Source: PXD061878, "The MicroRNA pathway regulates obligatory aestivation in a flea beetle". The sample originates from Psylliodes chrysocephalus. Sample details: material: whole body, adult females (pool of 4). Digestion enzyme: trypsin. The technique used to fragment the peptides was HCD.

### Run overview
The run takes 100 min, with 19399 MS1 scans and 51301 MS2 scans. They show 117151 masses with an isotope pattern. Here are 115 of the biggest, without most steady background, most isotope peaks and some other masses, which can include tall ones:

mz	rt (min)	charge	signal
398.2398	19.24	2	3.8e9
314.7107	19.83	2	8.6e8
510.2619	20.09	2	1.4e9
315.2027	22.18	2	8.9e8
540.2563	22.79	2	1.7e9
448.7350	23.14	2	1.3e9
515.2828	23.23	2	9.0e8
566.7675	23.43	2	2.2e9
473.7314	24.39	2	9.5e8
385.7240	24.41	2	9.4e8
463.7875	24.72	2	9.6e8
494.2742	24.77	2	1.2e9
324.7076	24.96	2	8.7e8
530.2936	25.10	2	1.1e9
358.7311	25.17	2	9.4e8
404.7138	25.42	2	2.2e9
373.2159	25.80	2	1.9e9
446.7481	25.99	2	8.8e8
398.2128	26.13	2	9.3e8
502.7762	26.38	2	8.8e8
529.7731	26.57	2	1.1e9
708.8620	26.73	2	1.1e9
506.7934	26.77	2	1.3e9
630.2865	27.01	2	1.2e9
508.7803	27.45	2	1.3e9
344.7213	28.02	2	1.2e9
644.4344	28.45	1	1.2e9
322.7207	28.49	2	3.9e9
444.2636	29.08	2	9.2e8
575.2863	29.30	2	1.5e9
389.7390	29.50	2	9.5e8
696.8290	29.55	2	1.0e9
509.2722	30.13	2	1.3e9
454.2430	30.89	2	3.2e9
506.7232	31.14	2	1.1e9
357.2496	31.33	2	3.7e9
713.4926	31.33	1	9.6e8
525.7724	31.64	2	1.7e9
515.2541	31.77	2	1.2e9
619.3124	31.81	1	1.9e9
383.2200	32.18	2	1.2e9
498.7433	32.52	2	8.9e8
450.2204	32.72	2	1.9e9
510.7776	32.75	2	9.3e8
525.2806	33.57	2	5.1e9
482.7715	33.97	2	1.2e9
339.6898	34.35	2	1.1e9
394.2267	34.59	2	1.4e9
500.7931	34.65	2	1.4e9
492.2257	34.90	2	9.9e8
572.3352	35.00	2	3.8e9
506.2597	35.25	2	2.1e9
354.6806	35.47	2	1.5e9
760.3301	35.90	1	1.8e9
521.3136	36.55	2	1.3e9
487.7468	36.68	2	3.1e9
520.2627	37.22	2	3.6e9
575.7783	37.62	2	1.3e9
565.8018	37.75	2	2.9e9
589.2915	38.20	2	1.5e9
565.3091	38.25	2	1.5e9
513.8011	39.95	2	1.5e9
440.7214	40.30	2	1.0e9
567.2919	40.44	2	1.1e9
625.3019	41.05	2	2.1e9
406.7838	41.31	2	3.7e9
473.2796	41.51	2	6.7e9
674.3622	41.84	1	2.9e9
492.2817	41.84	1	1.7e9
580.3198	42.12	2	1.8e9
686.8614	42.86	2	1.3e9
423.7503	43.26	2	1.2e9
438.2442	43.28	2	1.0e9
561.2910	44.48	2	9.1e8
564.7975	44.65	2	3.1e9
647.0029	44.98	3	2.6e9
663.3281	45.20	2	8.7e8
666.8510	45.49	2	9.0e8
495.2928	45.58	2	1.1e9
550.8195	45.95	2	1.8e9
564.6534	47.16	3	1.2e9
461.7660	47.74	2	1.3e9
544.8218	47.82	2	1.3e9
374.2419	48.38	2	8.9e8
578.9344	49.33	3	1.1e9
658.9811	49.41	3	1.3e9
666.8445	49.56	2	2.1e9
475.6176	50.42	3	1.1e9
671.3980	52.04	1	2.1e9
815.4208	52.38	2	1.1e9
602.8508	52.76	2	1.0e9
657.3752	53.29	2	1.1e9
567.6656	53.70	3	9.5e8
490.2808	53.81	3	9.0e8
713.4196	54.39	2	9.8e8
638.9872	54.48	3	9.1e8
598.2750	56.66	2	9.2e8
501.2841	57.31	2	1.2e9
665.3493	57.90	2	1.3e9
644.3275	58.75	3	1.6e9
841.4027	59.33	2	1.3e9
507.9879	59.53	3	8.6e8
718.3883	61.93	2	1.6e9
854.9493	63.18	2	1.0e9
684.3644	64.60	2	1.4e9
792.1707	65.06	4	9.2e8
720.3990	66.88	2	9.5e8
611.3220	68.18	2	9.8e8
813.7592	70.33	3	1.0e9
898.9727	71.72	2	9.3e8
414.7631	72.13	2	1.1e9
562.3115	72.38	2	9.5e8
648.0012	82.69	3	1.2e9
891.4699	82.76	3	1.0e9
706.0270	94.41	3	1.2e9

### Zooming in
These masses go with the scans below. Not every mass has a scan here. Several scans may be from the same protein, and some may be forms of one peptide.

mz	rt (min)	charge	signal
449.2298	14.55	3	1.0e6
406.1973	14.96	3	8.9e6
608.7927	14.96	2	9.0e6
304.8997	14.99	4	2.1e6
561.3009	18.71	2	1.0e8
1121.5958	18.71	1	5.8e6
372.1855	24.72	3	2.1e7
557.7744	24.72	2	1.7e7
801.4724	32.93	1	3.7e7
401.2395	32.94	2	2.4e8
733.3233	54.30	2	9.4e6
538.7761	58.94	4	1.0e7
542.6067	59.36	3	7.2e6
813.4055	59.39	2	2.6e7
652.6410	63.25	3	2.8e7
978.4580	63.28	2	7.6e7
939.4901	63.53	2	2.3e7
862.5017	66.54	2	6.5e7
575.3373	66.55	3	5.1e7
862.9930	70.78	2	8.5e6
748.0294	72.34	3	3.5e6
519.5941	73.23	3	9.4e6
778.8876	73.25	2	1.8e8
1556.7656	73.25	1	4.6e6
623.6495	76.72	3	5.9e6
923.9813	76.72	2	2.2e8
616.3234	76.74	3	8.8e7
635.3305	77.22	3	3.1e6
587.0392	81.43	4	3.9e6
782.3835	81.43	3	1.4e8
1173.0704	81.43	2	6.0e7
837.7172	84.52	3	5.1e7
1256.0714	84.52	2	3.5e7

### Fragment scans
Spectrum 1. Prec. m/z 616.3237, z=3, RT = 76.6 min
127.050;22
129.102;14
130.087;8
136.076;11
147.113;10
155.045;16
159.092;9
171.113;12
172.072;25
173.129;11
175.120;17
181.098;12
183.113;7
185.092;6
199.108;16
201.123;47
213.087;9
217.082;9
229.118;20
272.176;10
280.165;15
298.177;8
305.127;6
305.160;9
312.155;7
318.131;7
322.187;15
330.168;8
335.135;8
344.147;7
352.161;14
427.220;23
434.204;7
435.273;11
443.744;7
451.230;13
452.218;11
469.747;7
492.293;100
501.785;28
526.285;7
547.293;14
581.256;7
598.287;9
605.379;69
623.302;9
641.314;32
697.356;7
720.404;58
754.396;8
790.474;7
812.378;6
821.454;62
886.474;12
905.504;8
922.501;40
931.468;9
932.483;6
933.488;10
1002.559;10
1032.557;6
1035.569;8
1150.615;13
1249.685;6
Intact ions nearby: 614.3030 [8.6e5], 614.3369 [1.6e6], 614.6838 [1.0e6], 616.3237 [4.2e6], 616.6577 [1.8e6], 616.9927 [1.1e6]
Interpretation: GNPTVEVDLTTDLGLFR (prob. 0.99)
Fragment ions:
155.045: b(2)-NH3
171.113: int. LG
172.072: b(2)
173.129: int. TV-CO
175.120: y(1)
181.098: int. PT-H2O
183.113: int. TV-H2O
199.108: int. PT
201.123: int. TV
217.082: int. TD
229.118: int. VE
280.165: int. PTV-H2O
298.177: int. PTV
305.160: y(2)-NH3
312.155: int. TVE-H2O
318.131: int. TTD
322.187: y(2)
330.168: int. TVE
344.147: int. EVD
352.161: b(4)-H2O
427.220: int. PTVE
435.273: y(3)
451.230: b(5)-H2O
452.218: b(5)-NH3
492.293: y(4)
526.285: int. PTVEV
581.256: b(6)-NH3
598.287: b(6)
605.379: y(5)
641.314: int. PTVEVD
697.356: b(7)
720.404: y(6)
812.378: b(8)
821.454: y(7)
886.474: y(16)-H2O++
922.501: y(8)
1035.569: y(9)
1150.615: y(10)
1249.685: y(11)

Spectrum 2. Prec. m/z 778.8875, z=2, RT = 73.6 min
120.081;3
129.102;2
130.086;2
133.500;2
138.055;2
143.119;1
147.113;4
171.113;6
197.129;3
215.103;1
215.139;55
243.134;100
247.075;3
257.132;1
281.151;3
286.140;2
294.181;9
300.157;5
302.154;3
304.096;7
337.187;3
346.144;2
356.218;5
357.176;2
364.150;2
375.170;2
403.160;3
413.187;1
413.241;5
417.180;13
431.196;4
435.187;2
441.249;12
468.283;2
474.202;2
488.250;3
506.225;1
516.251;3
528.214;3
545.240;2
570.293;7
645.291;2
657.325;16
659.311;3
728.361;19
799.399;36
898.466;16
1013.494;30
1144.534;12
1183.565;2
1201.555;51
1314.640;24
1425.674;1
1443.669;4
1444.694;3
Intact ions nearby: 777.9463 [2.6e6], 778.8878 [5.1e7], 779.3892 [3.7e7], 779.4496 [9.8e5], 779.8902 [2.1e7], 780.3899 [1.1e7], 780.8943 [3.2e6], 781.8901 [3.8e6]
Interpretation: IEIGMDVAASEFFK (prob. 0.99)
Fragment ions:
120.081: F immonium
129.102: y(1)-H2O
130.086: y(1)-NH3
143.119: int. IG-CO
147.113: y(1)
171.113: int. IG
215.103: int. DV
215.139: a(2)
243.134: b(2)
247.075: int. MD
286.140: int. DVA
294.181: y(2)
300.157: int. EIG
302.154: int. IGM
304.096: int. GMD
346.144: int. MDV
356.218: b(3)
357.176: int. DVAA
364.150: int. SEF
413.241: b(4)
417.180: int. IGMD
431.196: int. EIGM
435.187: int. ASEF
441.249: y(3)
570.293: y(4)
657.325: y(5)
659.311: b(6)
728.361: y(6)
799.399: y(7)
898.466: y(8)
1013.494: y(9)
1144.534: y(10)
1201.555: y(11)
1314.640: y(12)
1425.674: y(13)-H2O
1443.669: y(13)

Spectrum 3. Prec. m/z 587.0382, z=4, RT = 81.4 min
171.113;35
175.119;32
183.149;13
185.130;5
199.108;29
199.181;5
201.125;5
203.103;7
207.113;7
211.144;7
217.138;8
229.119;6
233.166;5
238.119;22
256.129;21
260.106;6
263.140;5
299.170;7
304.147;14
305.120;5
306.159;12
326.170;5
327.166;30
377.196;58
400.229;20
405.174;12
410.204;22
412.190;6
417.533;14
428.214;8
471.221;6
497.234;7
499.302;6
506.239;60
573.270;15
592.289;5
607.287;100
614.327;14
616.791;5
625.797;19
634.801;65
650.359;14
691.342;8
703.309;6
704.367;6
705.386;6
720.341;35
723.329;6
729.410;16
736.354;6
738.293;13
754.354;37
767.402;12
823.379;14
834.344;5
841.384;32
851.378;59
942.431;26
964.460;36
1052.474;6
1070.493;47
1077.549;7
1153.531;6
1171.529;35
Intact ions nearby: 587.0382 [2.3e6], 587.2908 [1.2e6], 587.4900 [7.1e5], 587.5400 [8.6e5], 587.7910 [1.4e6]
Interpretation: LAMQEFMILPTGATSFTEAMR (prob. 0.99)
Fragment ions:
171.113: int. PT-CO
175.119: y(1)
183.149: int. LP-CO
185.130: b(2)
199.108: int. PT
211.144: int. LP
238.119: int. PTG-H2O
256.129: int. PTG
260.106: int. MQ
304.147: y(5)++
306.159: y(2)
327.166: int. PTGA
377.196: y(3)
405.174: int. QEF
412.190: y(7)-H2O++
428.214: int. PTGAT
506.239: y(4)
573.270: b(5)
607.287: y(5)
625.797: y(12)-H2O++
634.801: y(12)++
691.342: y(13)++
703.309: b(6)-NH3
720.341: b(6)
754.354: y(6)
823.379: y(7)-H2O
841.384: y(7)
851.378: b(7)
942.431: y(8)
964.460: b(8)
1052.474: y(10)-H2O
1070.493: y(10)
1077.549: b(9)
1153.531: y(11)-H2O

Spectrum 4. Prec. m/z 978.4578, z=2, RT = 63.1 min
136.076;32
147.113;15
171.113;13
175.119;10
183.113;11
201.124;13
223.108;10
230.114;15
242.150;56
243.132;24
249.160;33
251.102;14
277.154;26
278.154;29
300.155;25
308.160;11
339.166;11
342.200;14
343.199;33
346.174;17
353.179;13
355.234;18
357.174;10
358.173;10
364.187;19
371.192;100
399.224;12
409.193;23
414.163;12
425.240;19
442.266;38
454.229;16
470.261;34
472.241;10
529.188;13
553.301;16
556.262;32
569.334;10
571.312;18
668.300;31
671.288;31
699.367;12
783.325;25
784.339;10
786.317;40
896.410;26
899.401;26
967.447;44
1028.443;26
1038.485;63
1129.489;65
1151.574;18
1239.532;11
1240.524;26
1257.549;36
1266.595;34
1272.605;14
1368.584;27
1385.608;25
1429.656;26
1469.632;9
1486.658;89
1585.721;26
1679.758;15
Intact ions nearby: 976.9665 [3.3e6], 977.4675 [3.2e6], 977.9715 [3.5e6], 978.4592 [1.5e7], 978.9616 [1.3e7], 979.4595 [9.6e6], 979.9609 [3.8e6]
Interpretation: AGLEVTQQTEIDDFMMK (prob. 0.99)
Fragment ions:
147.113: y(1)
171.113: int. GL
183.113: int. VT-H2O
201.124: int. VT
230.114: int. TQ
242.150: b(3)
243.132: int. LE
278.154: y(2)
300.155: int. GLE
342.200: int. LEV
343.199: a(4)
353.179: b(4)-H2O
358.173: int. TQQ
371.192: b(4)
399.224: int. GLEV
409.193: y(3)
442.266: a(5)
470.261: b(5)
472.241: int. QTEI
553.301: b(6)-H2O
556.262: y(4)
571.312: b(6)
671.288: y(5)
699.367: b(7)
786.317: y(6)
899.401: y(7)
1028.443: y(8)
1129.489: y(9)
1239.532: y(10)-H2O
1240.524: y(10)-NH3
1257.549: y(10)
1368.584: y(11)-NH3
1385.608: y(11)
1469.632: y(12)-NH3
1486.658: y(12)
1585.721: y(13)

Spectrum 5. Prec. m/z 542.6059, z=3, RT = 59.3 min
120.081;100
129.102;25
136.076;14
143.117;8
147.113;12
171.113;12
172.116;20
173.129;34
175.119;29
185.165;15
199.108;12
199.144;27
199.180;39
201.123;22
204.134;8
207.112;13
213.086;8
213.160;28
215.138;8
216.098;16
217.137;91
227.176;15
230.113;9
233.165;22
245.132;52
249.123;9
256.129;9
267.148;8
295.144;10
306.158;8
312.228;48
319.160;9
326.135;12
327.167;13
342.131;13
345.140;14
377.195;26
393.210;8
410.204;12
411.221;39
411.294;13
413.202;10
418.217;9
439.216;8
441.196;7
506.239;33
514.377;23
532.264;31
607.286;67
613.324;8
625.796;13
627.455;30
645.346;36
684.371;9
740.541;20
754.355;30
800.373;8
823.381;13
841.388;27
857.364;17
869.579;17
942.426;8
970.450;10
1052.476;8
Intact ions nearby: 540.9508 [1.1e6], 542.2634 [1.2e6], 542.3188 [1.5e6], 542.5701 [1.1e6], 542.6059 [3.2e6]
Against scan 3, this peptide measures about 719.33 Da lighter. Recurring here: that scan's y(1), y(2), y(3), y(4), y(5), y(6), y(7) and y(8). Moved by the same mass: scan 3's b(8) to 245.132 (b(2) here).
Interpretation: MILPTGATSFTEAMR (prob. 0.99)
Fragment ions:
120.081: F immonium
175.119: y(1)
217.137: a(2)
230.113: int. TGA
245.132: b(2)
256.129: int. PTG
295.144: y(5)-H2O++
306.158: y(2)
327.167: int. PTGA
377.195: y(3)
506.239: y(4)
607.286: y(5)
625.796: y(12)-H2O++
684.371: b(7)
754.355: y(6)
823.381: y(7)-H2O
841.388: y(7)
942.426: y(8)
1052.476: y(10)-H2O

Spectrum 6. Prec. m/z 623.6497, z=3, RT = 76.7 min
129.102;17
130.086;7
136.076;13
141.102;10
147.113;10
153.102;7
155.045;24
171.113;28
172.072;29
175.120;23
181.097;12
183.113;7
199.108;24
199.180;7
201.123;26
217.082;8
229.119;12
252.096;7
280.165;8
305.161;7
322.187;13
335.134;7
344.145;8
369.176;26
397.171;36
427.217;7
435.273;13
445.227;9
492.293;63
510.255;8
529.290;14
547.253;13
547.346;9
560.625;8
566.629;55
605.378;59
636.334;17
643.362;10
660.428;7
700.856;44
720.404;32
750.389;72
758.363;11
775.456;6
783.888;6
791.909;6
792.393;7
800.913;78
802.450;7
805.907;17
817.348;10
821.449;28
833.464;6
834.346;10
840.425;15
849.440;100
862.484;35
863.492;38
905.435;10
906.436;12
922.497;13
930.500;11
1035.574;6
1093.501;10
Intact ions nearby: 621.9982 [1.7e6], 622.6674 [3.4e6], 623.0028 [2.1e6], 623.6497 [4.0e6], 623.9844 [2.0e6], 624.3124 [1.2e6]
Against scan 1, the neutral mass is about 21.98 Da heavier. Shared peaks include scan 1's y(2), y(3), y(4), y(5), y(6), y(7), y(8) and y(9).
Interpretation: GNPTVEVDLTTDLGLFR and a sodium ion in place of a proton (+21.982 Da), position not fixed by the fragments (prob. 0.90)
Fragment ions:
155.045: b(2)-NH3
171.113: int. LG
172.072: b(2)
175.120: y(1)
181.097: int. PT-H2O
183.113: int. TV-H2O
199.108: int. PT
201.123: int. TV
217.082: int. TD
229.119: int. VE
252.096: b(3)-NH3
305.161: y(2)-NH3
322.187: y(2)
427.217: int. PTVE
435.273: y(3)
492.293: y(4)
566.629: y(15)+++
605.378: y(5)
636.334: y(11)++
700.856: y(12)++
720.404: y(6)
750.389: y(13)++
791.909: y(14)-H2O++
792.393: y(14)-NH3++
800.913: y(14)++
821.449: y(7)
849.440: y(15)++
922.497: y(8)
1035.574: y(9)

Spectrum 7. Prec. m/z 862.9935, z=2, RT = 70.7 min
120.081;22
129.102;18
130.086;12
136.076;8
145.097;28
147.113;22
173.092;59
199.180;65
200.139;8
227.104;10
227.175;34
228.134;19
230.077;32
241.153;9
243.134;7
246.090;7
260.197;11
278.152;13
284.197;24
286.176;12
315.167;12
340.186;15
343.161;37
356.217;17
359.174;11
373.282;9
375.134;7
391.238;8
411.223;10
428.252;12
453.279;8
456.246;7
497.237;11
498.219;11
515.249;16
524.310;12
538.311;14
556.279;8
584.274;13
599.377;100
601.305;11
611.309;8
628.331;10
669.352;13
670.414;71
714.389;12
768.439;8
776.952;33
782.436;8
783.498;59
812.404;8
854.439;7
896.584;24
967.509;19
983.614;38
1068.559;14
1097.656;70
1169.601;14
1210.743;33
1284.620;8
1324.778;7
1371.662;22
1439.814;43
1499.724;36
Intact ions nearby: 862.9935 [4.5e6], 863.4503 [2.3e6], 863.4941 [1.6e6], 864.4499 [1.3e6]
Interpretation: TAIN[Deamidated]NINSIIAPELIK (prob. 0.95)
Fragment ions:
129.102: y(1)-H2O
130.086: y(1)-NH3
145.097: a(2)
147.113: y(1)
173.092: b(2)
199.180: int. II-CO
200.139: int. NI-CO
227.104: int. PE
227.175: int. II
228.134: int. NI
230.077: int. N[Deamidated]N
243.134: int. EL
260.197: y(2)
286.176: b(3)
315.167: int. INS
340.186: int. PEL
343.161: int. IN[Deamidated]N
356.217: int. ELI
373.282: y(3)
411.223: int. IAPE
428.252: int. INSI
456.246: int. IN[Deamidated]NI
497.237: b(5)-H2O
498.219: b(5)-NH3
515.249: b(5)
599.377: y(5)
611.309: b(6)-NH3
628.331: b(6)
670.414: y(6)
768.439: y(14)-NH3++
776.952: y(14)++
783.498: y(7)
896.584: y(8)
983.614: y(9)
1097.656: y(10)
1210.743: y(11)
1324.778: y(12)
1439.814: y(13)

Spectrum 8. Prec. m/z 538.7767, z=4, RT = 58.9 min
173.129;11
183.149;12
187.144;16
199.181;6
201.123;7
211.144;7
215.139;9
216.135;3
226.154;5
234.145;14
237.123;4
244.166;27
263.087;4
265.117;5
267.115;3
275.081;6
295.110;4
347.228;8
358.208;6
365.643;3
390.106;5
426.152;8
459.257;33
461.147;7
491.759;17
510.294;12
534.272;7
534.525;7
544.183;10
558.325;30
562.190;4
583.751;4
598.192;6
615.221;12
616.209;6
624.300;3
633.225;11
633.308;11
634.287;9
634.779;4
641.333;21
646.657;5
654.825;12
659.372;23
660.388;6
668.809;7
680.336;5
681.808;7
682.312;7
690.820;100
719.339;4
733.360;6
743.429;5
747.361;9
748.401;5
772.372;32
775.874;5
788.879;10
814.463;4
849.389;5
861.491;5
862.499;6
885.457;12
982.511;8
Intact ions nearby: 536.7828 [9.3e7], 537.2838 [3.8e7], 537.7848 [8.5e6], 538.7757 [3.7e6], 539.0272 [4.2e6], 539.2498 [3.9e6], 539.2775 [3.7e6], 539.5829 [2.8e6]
Interpretation: ITANTTIQIVGDDLTVTNPK with a calcium ion in place of two protons (+37.947 Da) (unlocalised) (prob. 0.40)
Fragment ions:
187.144: a(2)
215.139: b(2)
226.154: y(2)-H2O
244.166: y(2)
358.208: y(3)
459.257: y(4)
534.272: parent-H2O++++
534.525: parent-H2O++++ isotope
558.325: y(5)
659.372: y(6)

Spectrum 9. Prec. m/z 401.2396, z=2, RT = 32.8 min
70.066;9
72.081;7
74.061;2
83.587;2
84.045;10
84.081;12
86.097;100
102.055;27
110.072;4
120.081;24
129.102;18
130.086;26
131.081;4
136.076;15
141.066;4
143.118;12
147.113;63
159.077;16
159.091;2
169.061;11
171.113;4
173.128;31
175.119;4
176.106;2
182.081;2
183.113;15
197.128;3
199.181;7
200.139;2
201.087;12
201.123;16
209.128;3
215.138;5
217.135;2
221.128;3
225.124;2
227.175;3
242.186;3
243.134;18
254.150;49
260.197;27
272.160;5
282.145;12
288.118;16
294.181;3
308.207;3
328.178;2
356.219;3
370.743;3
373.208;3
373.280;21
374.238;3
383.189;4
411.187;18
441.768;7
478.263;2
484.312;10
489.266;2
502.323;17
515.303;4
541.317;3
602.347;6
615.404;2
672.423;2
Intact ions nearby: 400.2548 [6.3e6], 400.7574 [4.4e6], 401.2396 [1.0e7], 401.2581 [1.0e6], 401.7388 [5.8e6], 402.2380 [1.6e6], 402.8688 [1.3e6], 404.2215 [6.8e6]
Interpretation: EGLELIK (prob. 0.99)
Fragment ions:
84.045: E-H2O immonium
84.081: K-NH3 immonium
86.097: L/I immonium
102.055: a(1)
129.102: y(1)-H2O
130.086: y(1)-NH3
143.118: int. GL-CO
147.113: y(1)
159.077: a(2)
169.061: b(2)-H2O
171.113: int. GL
199.181: int. LI-CO
215.138: int. LE-CO
225.124: int. LE-H2O
227.175: int. LI
242.186: y(2)-H2O
243.134: int. LE
260.197: y(2)
272.160: a(3)
282.145: b(3)-H2O
308.207: y(5)++
356.219: int. LEL
373.280: y(3)
411.187: b(4)-H2O
484.312: y(4)-H2O
502.323: y(4)
615.404: y(5)
672.423: y(6)

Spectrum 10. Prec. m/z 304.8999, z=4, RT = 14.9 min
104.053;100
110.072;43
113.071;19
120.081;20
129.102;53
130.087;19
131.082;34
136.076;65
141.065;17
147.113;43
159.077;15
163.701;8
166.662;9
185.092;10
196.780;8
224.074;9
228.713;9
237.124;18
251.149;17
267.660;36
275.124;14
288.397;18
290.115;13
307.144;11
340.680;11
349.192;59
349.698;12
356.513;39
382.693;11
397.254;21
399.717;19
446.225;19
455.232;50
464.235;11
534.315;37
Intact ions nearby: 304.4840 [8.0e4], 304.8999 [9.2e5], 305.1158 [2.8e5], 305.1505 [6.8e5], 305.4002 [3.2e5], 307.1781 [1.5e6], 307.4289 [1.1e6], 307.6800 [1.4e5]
Interpretation: MGTETYHHLK (prob. 0.99)
Fragment ions:
104.053: M immonium
110.072: H immonium
129.102: y(1)-H2O
130.087: y(1)-NH3
131.082: int. GT-CO
136.076: Y immonium
141.065: int. GT-H2O
147.113: y(1)
159.077: int. GT
251.149: int. HL
267.660: y(4)++
275.124: int. HH
290.115: b(3)
340.680: y(5)-NH3++
349.192: y(5)++
397.254: y(3)
399.717: y(6)++
455.232: y(7)-H2O++
464.235: y(7)++
534.315: y(4)

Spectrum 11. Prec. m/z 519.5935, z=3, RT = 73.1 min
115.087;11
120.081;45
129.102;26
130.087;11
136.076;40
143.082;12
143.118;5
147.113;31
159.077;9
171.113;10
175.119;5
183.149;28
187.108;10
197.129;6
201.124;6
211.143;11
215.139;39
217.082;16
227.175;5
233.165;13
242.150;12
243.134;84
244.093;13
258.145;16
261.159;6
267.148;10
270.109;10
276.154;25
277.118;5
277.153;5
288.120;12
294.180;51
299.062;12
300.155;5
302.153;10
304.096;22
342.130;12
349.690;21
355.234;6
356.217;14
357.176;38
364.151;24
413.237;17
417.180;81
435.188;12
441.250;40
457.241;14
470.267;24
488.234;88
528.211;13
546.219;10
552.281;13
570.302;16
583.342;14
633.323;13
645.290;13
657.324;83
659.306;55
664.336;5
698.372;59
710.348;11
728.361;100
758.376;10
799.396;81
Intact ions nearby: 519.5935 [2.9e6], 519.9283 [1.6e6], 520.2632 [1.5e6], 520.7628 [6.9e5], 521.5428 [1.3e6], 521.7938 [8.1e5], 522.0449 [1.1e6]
Same neutral mass as scan 2, in a different charge state and at about the same time. Recurring here: scan 2's b(4), b(6), y(1), y(2), y(3), y(5), y(6) and y(7).
Interpretation: IEIGMDVAASEFFK (prob. 0.99)
Fragment ions:
115.087: int. AA-CO
120.081: F immonium
129.102: y(1)-H2O
130.087: y(1)-NH3
143.082: int. AA
143.118: int. IG-CO
147.113: y(1)
159.077: int. AS
171.113: int. IG
215.139: a(2)
217.082: int. SE
242.150: int. VAA
243.134: b(2)
270.109: int. ASE-H2O
277.118: int. EF
277.153: y(2)-NH3
288.120: int. ASE
294.180: y(2)
300.155: int. EIG
302.153: int. IGM
304.096: int. GMD
356.217: b(3)
357.176: int. DVAA
364.151: int. SEF
413.237: b(4)
417.180: int. IGMD
435.188: int. ASEF
441.250: y(3)
552.281: y(4)-H2O
657.324: y(5)
659.306: b(6)
710.348: y(6)-H2O
728.361: y(6)
758.376: b(7)
799.396: y(7)

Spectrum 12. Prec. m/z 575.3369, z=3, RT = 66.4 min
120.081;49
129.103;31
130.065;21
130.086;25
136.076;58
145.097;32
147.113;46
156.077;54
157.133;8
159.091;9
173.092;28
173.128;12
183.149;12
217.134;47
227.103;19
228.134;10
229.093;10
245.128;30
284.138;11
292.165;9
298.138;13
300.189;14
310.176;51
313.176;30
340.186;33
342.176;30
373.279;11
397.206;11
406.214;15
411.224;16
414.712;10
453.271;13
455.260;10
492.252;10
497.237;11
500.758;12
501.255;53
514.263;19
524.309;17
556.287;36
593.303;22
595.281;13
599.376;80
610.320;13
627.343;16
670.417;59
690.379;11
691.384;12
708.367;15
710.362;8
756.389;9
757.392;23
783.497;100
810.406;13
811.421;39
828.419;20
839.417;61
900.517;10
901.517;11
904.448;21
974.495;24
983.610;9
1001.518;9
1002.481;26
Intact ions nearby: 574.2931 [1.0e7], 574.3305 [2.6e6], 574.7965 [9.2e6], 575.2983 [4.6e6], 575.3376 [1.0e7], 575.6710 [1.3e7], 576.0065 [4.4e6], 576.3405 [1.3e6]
Relative to scan 7, this peptide measures about 0.98 Da lighter. Shared peaks include scan 7's b(2), y(1), y(3), y(5), y(6), y(7) and y(9). Shifted by that mass: scan 7's b(5) to 514.263, b(6) to 627.343.
Interpretation: TAINNINSIIAPELIK (prob. 0.99)
Fragment ions:
129.103: y(1)-H2O
130.086: y(1)-NH3
145.097: a(2)
147.113: y(1)
173.092: b(2)
298.138: int. APE
300.189: y(5)++
340.186: int. PEL
342.176: int. INN
373.279: y(3)
411.224: int. IAPE
453.271: int. PELI
455.260: int. INNI
497.237: b(5)-NH3
514.263: b(5)
599.376: y(5)
610.320: b(6)-NH3
627.343: b(6)
670.417: y(6)
783.497: y(7)
810.406: b(8)-H2O
828.419: b(8)
983.610: y(9)

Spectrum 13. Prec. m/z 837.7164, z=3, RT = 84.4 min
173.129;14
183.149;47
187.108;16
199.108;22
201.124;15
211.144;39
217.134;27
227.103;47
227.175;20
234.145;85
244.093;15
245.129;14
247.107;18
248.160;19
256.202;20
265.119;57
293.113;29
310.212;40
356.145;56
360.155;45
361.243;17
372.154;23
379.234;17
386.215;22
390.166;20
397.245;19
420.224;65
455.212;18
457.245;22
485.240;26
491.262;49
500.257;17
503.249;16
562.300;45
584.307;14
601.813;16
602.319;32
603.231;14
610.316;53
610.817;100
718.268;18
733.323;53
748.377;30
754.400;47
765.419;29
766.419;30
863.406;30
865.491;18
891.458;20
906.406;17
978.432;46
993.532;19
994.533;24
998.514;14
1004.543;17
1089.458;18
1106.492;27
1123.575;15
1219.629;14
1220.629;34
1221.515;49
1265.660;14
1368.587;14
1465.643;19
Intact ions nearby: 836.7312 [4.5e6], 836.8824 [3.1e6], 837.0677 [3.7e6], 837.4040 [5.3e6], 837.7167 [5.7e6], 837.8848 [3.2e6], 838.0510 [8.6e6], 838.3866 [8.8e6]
Interpretation: EYPIVSIEDPFDQDDWAAWSK (prob. 0.99)
Fragment ions:
173.129: int. SI-CO
183.149: int. PI-CO
187.108: int. VS
201.124: int. SI
211.144: int. PI
217.134: int. PF-CO
234.145: y(2)
244.093: int. DQ
245.129: int. PF
265.119: a(2)
293.113: b(2)
310.212: int. PIV
360.155: int. DPF
372.154: b(3)-H2O
390.166: b(3)
397.245: int. PIVS
420.224: y(3)
455.212: int. IEDP
485.240: b(4)-H2O
491.262: y(4)
503.249: b(4)
562.300: y(5)
584.307: b(5)-H2O
602.319: b(5)
718.268: int. PFDQDD
733.323: y(12)++
748.377: y(6)
863.406: y(7)
978.432: y(8)
1089.458: y(9)-NH3
1106.492: y(9)
1221.515: y(10)
1368.587: y(11)
1465.643: y(12)

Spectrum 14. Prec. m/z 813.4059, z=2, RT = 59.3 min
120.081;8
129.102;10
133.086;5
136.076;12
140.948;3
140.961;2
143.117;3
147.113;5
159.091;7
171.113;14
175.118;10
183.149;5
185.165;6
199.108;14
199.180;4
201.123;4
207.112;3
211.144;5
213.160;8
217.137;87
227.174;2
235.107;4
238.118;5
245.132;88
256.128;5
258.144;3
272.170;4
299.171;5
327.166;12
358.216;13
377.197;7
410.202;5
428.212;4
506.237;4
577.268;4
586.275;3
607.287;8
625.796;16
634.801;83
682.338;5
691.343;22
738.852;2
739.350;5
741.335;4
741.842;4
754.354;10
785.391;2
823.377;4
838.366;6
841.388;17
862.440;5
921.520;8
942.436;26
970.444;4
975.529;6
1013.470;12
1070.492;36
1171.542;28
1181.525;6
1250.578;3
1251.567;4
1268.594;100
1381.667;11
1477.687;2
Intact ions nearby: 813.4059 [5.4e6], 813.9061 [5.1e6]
Same neutral mass as scan 5, at another charge and at about the same time. Shared peaks include that scan's b(2), y(1), y(3), y(4), y(5), y(6), y(7) and y(8).
Interpretation: MILPTGATSFTEAMR (prob. 0.99)
Fragment ions:
120.081: F immonium
171.113: int. PT-CO
175.118: y(1)
183.149: int. LP-CO
199.108: int. PT
199.180: int. IL-CO
207.112: int. SF-CO
211.144: int. LP
217.137: a(2)
227.174: int. IL
235.107: int. SF
238.118: int. PTG-H2O
245.132: b(2)
256.128: int. PTG
327.166: int. PTGA
358.216: b(3)
377.197: y(3)
428.212: int. PTGAT
506.237: y(4)
577.268: y(11)-H2O++
586.275: y(11)++
607.287: y(5)
625.796: y(12)-H2O++
634.801: y(12)++
682.338: y(13)-H2O++
691.343: y(13)++
754.354: y(6)
823.377: y(7)-H2O
841.388: y(7)
942.436: y(8)
1013.470: y(9)
1070.492: y(10)
1171.542: y(11)
1250.578: y(12)-H2O
1251.567: y(12)-NH3
1268.594: y(12)
1381.667: y(13)

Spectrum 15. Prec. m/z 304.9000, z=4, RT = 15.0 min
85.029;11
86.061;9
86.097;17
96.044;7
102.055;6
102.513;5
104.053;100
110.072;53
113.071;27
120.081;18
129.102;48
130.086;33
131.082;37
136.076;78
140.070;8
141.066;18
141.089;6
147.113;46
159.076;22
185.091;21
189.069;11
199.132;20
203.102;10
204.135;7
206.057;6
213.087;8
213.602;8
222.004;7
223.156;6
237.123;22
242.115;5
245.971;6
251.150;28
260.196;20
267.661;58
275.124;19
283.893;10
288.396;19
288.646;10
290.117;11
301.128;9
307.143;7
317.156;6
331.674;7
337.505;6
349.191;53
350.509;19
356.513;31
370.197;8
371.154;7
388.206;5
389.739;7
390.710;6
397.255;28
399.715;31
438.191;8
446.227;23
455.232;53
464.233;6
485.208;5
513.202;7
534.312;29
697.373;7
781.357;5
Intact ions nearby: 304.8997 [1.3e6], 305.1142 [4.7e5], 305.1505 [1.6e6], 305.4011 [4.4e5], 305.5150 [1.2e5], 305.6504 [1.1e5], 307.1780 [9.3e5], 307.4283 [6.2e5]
Same precursor as scan 10 and at about the same time. The peaks in common include that scan's b(3), y(1), y(3), y(4), y(4)++, y(5)++, y(6)++ and y(7)++.
Interpretation: MGTETYHHLK (prob. 0.99)
Fragment ions:
86.097: L/I immonium
102.055: E immonium
104.053: M immonium
110.072: H immonium
129.102: y(1)-H2O
130.086: y(1)-NH3
131.082: int. GT-CO
136.076: Y immonium
141.066: int. GT-H2O
147.113: y(1)
159.076: int. GT
189.069: b(2)
199.132: y(3)++
223.156: int. HL-CO
251.150: int. HL
260.196: y(2)
267.661: y(4)++
275.124: int. HH
290.117: b(3)
301.128: int. YH
349.191: y(5)++
388.206: int. HHL
390.710: y(6)-H2O++
397.255: y(3)
399.715: y(6)++
438.191: int. YHH
455.232: y(7)-H2O++
464.233: y(7)++
534.312: y(4)
697.373: y(5)

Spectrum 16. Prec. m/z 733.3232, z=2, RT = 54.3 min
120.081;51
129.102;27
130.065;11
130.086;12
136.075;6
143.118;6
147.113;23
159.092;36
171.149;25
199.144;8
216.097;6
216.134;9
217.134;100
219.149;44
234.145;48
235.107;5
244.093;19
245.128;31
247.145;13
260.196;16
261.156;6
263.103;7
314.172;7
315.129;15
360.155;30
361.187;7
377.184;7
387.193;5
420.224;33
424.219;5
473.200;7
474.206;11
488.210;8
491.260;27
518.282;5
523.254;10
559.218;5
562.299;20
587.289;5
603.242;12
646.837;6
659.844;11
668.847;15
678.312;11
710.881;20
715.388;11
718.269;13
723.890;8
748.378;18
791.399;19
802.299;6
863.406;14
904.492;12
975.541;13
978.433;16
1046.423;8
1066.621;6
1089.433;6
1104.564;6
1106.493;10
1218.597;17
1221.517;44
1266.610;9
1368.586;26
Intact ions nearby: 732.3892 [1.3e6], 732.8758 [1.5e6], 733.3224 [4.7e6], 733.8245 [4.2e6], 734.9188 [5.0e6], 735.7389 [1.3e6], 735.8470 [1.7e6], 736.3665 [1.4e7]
Compared with scan 13, the neutral mass is about 1045.50 Da lighter. Recurring here: that scan's y(4), y(5), y(6), y(7), y(8), y(9), y(10) and y(11).
Interpretation: PFDQDDWAAWSK (prob. 0.99)
Fragment ions:
120.081: F immonium
129.102: y(1)-H2O
130.086: y(1)-NH3
147.113: y(1)
159.092: W immonium
216.097: int. DQ-CO
216.134: y(2)-H2O
217.134: a(2)
234.145: y(2)
235.107: int. FD-CO
244.093: int. DQ
245.128: b(2)
263.103: int. FD
360.155: b(3)
420.224: y(3)
488.210: b(4)
491.260: y(4)
562.299: y(5)
603.242: b(5)
718.269: b(6)
748.378: y(6)
863.406: y(7)
978.433: y(8)
1046.423: b(9)
1106.493: y(9)
1221.517: y(10)
1368.586: y(11)

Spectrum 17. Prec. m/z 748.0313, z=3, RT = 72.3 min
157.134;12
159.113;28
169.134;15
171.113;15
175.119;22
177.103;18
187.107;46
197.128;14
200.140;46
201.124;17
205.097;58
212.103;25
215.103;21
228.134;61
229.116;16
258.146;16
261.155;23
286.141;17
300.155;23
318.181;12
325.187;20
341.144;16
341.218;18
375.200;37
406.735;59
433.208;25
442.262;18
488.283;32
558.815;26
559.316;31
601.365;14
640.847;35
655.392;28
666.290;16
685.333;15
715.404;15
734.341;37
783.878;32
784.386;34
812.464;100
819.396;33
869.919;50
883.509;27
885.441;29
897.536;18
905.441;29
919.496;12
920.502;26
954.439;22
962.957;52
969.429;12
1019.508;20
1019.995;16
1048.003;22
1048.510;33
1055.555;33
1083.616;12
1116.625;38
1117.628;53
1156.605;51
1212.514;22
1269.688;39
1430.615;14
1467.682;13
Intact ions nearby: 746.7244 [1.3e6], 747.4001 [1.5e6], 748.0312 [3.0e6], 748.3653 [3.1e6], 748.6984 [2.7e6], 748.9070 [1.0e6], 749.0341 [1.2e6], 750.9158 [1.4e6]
Interpretation: FGLDATAVGDEGGFAPNILNNK with a sodium ion in place of a proton (+21.982 Da); the site is not settled (prob. 0.90)
Fragment ions:
171.113: int. GL
177.103: a(2)
200.140: int. NI-CO
201.124: int. LD-CO
205.097: b(2)
212.103: int. PN
228.134: int. NI
229.116: int. LD
261.155: y(2)
286.141: int. GLD
300.155: int. LDA
318.181: b(3)
325.187: int. PNI
341.218: int. NIL
375.200: y(3)
406.735: y(7)++
433.208: b(4)
488.283: y(4)
601.365: y(5)
715.404: y(6)
734.341: y(14)++
783.878: y(15)++
784.386: y(15)++ isotope
812.464: y(7)
819.396: y(16)++
869.919: y(17)++
883.509: y(8)
905.441: y(18)++
954.439: y(19)-NH3++
962.957: y(19)++
1019.508: y(20)++
1048.003: y(21)++
1048.510: y(21)++ isotope
1212.514: b(13)
1430.615: b(15)
1467.682: y(14)

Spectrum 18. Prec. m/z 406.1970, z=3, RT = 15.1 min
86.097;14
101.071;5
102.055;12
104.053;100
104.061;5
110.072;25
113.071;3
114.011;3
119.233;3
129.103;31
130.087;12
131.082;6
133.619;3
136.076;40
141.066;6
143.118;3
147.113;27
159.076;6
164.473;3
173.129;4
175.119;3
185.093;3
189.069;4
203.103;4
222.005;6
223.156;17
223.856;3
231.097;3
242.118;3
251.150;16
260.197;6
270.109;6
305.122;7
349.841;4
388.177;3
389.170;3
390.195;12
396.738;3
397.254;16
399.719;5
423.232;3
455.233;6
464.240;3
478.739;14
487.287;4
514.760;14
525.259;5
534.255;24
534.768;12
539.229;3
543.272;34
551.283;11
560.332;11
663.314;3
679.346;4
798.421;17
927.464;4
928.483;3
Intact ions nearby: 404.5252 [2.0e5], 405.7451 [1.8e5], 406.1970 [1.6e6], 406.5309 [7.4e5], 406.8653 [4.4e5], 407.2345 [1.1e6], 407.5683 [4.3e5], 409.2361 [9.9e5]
The same neutral mass as scan 10, at another charge and at about the same time. Shared peaks include that scan's y(1), y(3), y(6)++ and y(7)++.
Interpretation: MGTETYHHLK (prob. 0.99)
Fragment ions:
86.097: L/I immonium
102.055: E immonium
104.053: M immonium
110.072: H immonium
129.103: y(1)-H2O
130.087: y(1)-NH3
131.082: int. GT-CO
136.076: Y immonium
141.066: int. GT-H2O
147.113: y(1)
159.076: int. GT
189.069: b(2)
203.103: int. TE-CO
223.156: int. HL-CO
231.097: int. TE
251.150: int. HL
260.197: y(2)
389.170: int. GTET
397.254: y(3)
399.719: y(6)++
455.233: y(7)-H2O++
464.240: y(7)++
514.760: y(8)++
534.768: y(9)-NH3++
543.272: y(9)++
798.421: y(6)
927.464: y(7)

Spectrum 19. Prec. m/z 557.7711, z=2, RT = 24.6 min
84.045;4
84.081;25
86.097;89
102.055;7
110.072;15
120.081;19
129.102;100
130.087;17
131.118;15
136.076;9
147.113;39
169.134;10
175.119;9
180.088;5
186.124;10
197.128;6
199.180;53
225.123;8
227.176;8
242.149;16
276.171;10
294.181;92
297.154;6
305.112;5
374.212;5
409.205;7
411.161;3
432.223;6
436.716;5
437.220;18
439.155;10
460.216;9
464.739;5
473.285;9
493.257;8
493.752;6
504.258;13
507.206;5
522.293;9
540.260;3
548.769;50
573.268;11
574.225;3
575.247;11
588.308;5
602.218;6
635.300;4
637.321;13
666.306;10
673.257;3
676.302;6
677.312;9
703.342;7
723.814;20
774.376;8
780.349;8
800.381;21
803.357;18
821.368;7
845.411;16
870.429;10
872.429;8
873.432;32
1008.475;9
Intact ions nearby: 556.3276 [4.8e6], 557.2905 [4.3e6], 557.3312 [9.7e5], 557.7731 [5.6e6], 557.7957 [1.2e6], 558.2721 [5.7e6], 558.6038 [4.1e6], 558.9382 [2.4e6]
Interpretation: EGKYDLDFK (prob. 0.90)
Fragment ions:
84.045: E-H2O immonium
84.081: K-NH3 immonium
86.097: L/I immonium
102.055: a(1)
120.081: F immonium
129.102: y(1)-H2O
130.087: y(1)-NH3
136.076: Y immonium
147.113: y(1)
186.124: int. GK
276.171: y(2)-H2O
294.181: y(2)
297.154: b(3)-H2O
409.205: y(3)
460.216: b(4)-H2O
464.739: y(7)++
493.257: y(8)++
507.206: int. YDLD
522.293: y(4)
548.769: parent-H2O++
575.247: b(5)-H2O
637.321: y(5)
800.381: y(6)
803.357: b(7)-H2O
821.368: b(7)

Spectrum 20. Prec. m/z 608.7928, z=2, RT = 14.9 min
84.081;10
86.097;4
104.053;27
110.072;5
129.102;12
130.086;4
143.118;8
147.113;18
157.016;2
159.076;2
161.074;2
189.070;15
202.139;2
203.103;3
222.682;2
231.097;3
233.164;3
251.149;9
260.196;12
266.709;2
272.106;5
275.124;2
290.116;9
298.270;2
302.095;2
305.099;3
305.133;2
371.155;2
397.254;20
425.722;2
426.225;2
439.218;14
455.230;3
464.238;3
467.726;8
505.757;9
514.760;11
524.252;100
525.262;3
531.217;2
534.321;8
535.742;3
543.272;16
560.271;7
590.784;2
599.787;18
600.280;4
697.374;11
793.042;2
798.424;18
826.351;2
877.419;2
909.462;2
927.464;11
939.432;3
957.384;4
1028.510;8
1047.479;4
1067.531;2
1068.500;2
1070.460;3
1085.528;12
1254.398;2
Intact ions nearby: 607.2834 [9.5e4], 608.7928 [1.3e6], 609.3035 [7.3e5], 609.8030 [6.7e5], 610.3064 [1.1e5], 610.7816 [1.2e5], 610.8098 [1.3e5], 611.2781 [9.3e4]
The same neutral mass as scan 15, in a different charge state and at about the same time. The peaks in common include scan 15's b(2), b(3), y(1), y(2), y(3), y(4), y(5) and y(7)++.
Interpretation: MGTETYHHLK (prob. 0.99)
Fragment ions:
84.081: K-NH3 immonium
86.097: L/I immonium
104.053: M immonium
110.072: H immonium
129.102: y(1)-H2O
130.086: y(1)-NH3
147.113: y(1)
159.076: int. GT
161.074: a(2)
189.070: b(2)
203.103: int. TE-CO
231.097: int. TE
251.149: int. HL
260.196: y(2)
272.106: b(3)-H2O
275.124: int. HH
290.116: b(3)
397.254: y(3)
455.230: y(7)-H2O++
464.238: y(7)++
505.757: y(8)-H2O++
514.760: y(8)++
531.217: int. ETYH
534.321: y(4)
535.742: b(9)++
543.272: y(9)++
599.787: parent-H2O++
600.280: parent-NH3++
697.374: y(5)
798.424: y(6)
909.462: y(7)-H2O
927.464: y(7)
957.384: b(8)
1028.510: y(8)
1067.531: y(9)-H2O
1068.500: y(9)-NH3
1070.460: b(9)
1085.528: y(9)

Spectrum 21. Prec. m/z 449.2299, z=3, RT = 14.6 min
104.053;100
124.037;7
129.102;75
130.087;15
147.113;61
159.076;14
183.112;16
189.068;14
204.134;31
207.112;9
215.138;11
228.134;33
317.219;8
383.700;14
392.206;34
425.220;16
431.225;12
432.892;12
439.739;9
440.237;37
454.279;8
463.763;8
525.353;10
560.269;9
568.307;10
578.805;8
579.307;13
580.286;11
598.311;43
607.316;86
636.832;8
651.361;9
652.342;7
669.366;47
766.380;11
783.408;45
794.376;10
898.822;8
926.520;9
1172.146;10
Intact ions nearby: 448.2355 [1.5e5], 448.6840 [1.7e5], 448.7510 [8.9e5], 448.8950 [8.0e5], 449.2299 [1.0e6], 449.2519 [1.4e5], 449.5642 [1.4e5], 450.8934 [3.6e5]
Interpretation: MGTETYHHLKK selected as M+1 (prob. 0.99)
Fragment ions:
104.053: M immonium
129.102: y(1)-H2O
130.087: y(1)-NH3
147.113: y(1)
189.068: b(2)
463.763: y(7)++
525.353: y(4)
578.805: y(9)++
579.307: y(9)++ isotope
598.311: y(10)-H2O++
607.316: y(10)++
926.520: y(7)

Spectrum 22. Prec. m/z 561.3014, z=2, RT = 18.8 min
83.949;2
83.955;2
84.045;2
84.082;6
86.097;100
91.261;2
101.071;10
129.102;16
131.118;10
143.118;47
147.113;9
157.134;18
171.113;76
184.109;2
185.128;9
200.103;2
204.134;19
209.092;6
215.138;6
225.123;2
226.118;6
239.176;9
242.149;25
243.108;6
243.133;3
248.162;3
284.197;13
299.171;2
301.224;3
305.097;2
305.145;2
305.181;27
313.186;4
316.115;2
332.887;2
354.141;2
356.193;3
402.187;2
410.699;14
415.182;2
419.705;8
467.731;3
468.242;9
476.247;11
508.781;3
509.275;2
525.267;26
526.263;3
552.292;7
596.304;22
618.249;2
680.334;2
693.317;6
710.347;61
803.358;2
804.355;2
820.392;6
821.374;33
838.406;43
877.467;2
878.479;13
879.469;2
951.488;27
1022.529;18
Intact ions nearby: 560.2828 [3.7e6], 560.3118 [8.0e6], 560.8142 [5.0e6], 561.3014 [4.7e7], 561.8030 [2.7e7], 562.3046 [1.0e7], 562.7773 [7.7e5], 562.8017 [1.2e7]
Interpretation: VAIQNAGYTGK (prob. 0.99)
Fragment ions:
84.045: Q-NH3 immonium
84.082: K-NH3 immonium
86.097: L/I immonium
101.071: Q immonium
129.102: y(1)-H2O
143.118: a(2)
147.113: y(1)
157.134: int. AI-CO
171.113: b(2)
185.128: int. AI
204.134: y(2)
242.149: int. IQ
243.108: int. QN
284.197: b(3)
305.181: y(3)
313.186: int. AIQ
356.193: int. IQN
410.699: y(8)-H2O++
419.705: y(8)++
467.731: y(9)-NH3++
468.242: y(4)
476.247: y(9)++
509.275: b(5)-NH3
525.267: y(5)
552.292: parent-H2O++
596.304: y(6)
693.317: y(7)-NH3
710.347: y(7)
820.392: y(8)-H2O
821.374: y(8)-NH3
838.406: y(8)
951.488: y(9)
1022.529: y(10)

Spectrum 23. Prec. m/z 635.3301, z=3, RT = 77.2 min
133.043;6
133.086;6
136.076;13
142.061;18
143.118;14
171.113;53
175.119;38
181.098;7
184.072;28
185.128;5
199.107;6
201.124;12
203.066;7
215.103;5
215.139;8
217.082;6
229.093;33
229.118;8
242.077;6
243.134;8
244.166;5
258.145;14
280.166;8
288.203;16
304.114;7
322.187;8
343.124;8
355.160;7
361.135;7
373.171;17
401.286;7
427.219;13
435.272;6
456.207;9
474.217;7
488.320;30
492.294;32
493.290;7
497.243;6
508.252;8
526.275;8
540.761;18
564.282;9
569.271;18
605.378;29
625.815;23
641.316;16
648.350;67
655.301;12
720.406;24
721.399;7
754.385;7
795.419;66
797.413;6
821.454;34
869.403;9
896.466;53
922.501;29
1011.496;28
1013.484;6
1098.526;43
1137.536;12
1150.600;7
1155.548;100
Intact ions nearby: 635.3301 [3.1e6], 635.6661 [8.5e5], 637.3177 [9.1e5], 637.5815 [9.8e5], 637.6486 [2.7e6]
Compared with scan 1, the neutral mass is about 57.02 Da heavier. Recurring here: that scan's y(1), y(2), y(3), y(4), y(5), y(6), y(7) and y(8). Shifted by that mass: scan 1's b(2) to 229.093, b(6) to 655.301, b(8) to 869.403.
Interpretation: [Carbamidomethyl]-GNPTVEVDLTTDLGLFR (prob. 0.70)
Fragment ions:
175.119: y(1)
229.093: b(2)
322.187: y(2)
427.219: int. PTVE
435.272: y(3)
492.294: y(4)
508.252: b(5)-H2O
605.378: y(5)
641.316: int. PTVEVD
655.301: b(6)
720.406: y(6)
821.454: y(7)
869.403: b(8)
922.501: y(8)

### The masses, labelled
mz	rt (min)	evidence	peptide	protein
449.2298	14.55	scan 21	MGTETYHHLKK selected as M+1	Enolase (A0A9P0GK15)
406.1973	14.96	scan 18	MGTETYHHLK	Enolase (A0A9P0GK15)
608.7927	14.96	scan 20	MGTETYHHLK	Enolase (A0A9P0GK15)
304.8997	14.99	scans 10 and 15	MGTETYHHLK	Enolase (A0A9P0GK15)
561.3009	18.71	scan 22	VAIQNAGYTGK	Enolase (A0A9P0GK15)
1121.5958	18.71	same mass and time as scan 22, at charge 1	VAIQNAGYTGK	Enolase (A0A9P0GK15)
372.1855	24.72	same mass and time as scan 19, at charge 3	EGKYDLDFK	Enolase (A0A9P0GK15)
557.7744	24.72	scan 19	EGKYDLDFK	Enolase (A0A9P0GK15)
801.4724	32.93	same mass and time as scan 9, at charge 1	EGLELIK	Enolase (A0A9P0GK15)
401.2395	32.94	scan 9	EGLELIK	Enolase (A0A9P0GK15)
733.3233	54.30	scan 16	PFDQDDWAAWSK	Enolase (A0A9P0GK15)
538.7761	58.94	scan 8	ITANTTIQIVGDDLTVTNPK with a calcium ion in place of two protons (+37.947 Da) (unlocalised) (only a guess)	Enolase (A0A9P0GK15), if the peptide is right
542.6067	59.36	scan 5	MILPTGATSFTEAMR	Enolase (A0A9P0GK15)
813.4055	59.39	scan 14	MILPTGATSFTEAMR	Enolase (A0A9P0GK15)
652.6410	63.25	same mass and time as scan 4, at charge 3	AGLEVTQQTEIDDFMMK	Enolase (A0A9P0GK15)
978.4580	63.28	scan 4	AGLEVTQQTEIDDFMMK	Enolase (A0A9P0GK15)
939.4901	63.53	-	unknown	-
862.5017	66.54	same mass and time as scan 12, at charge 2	TAINNINSIIAPELIK	Enolase (A0A9P0GK15)
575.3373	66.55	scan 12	TAINNINSIIAPELIK	Enolase (A0A9P0GK15)
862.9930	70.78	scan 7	TAIN[Deamidated]NINSIIAPELIK	Enolase (A0A9P0GK15)
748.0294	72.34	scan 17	FGLDATAVGDEGGFAPNILNNK with a sodium ion in place of a proton (+21.982 Da) (unlocalised)	Enolase (A0A9P0GK15)
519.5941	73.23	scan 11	IEIGMDVAASEFFK	Enolase (A0A9P0GK15)
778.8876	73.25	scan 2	IEIGMDVAASEFFK	Enolase (A0A9P0GK15)
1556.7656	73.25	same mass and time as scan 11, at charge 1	IEIGMDVAASEFFK	Enolase (A0A9P0GK15)
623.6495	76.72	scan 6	GNPTVEVDLTTDLGLFR with a sodium ion in place of a proton (+21.982 Da) (unlocalised)	Enolase (A0A9P0GK15)
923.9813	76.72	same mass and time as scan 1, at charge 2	GNPTVEVDLTTDLGLFR	Enolase (A0A9P0GK15)
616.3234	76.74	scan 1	GNPTVEVDLTTDLGLFR	Enolase (A0A9P0GK15)
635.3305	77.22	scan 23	[Carbamidomethyl]-GNPTVEVDLTTDLGLFR (uncertain)	Enolase (A0A9P0GK15), if the peptide is right
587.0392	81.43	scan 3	LAMQEFMILPTGATSFTEAMR	Enolase (A0A9P0GK15)
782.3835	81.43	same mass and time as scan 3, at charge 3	LAMQEFMILPTGATSFTEAMR	Enolase (A0A9P0GK15)
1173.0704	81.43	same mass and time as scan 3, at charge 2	LAMQEFMILPTGATSFTEAMR	Enolase (A0A9P0GK15)
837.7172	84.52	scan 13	EYPIVSIEDPFDQDDWAAWSK	Enolase (A0A9P0GK15)
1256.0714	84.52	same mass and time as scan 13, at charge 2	EYPIVSIEDPFDQDDWAAWSK	Enolase (A0A9P0GK15)

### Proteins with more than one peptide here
- Scans 1, 2, 3, 4, 5, 6, 7, 9, 10, 11, 12, 13, 14, 15, 16, 17, 18, 19, 20, 21 and 22: 14 peptides of Enolase (PSYICH_LOCUS12029, A0A9P0GK15). These scans cover residues 82-98, 130-162, 229-260, 266-328 and 353-373 of its 499 residues. Scans 8 and 23 may belong here too.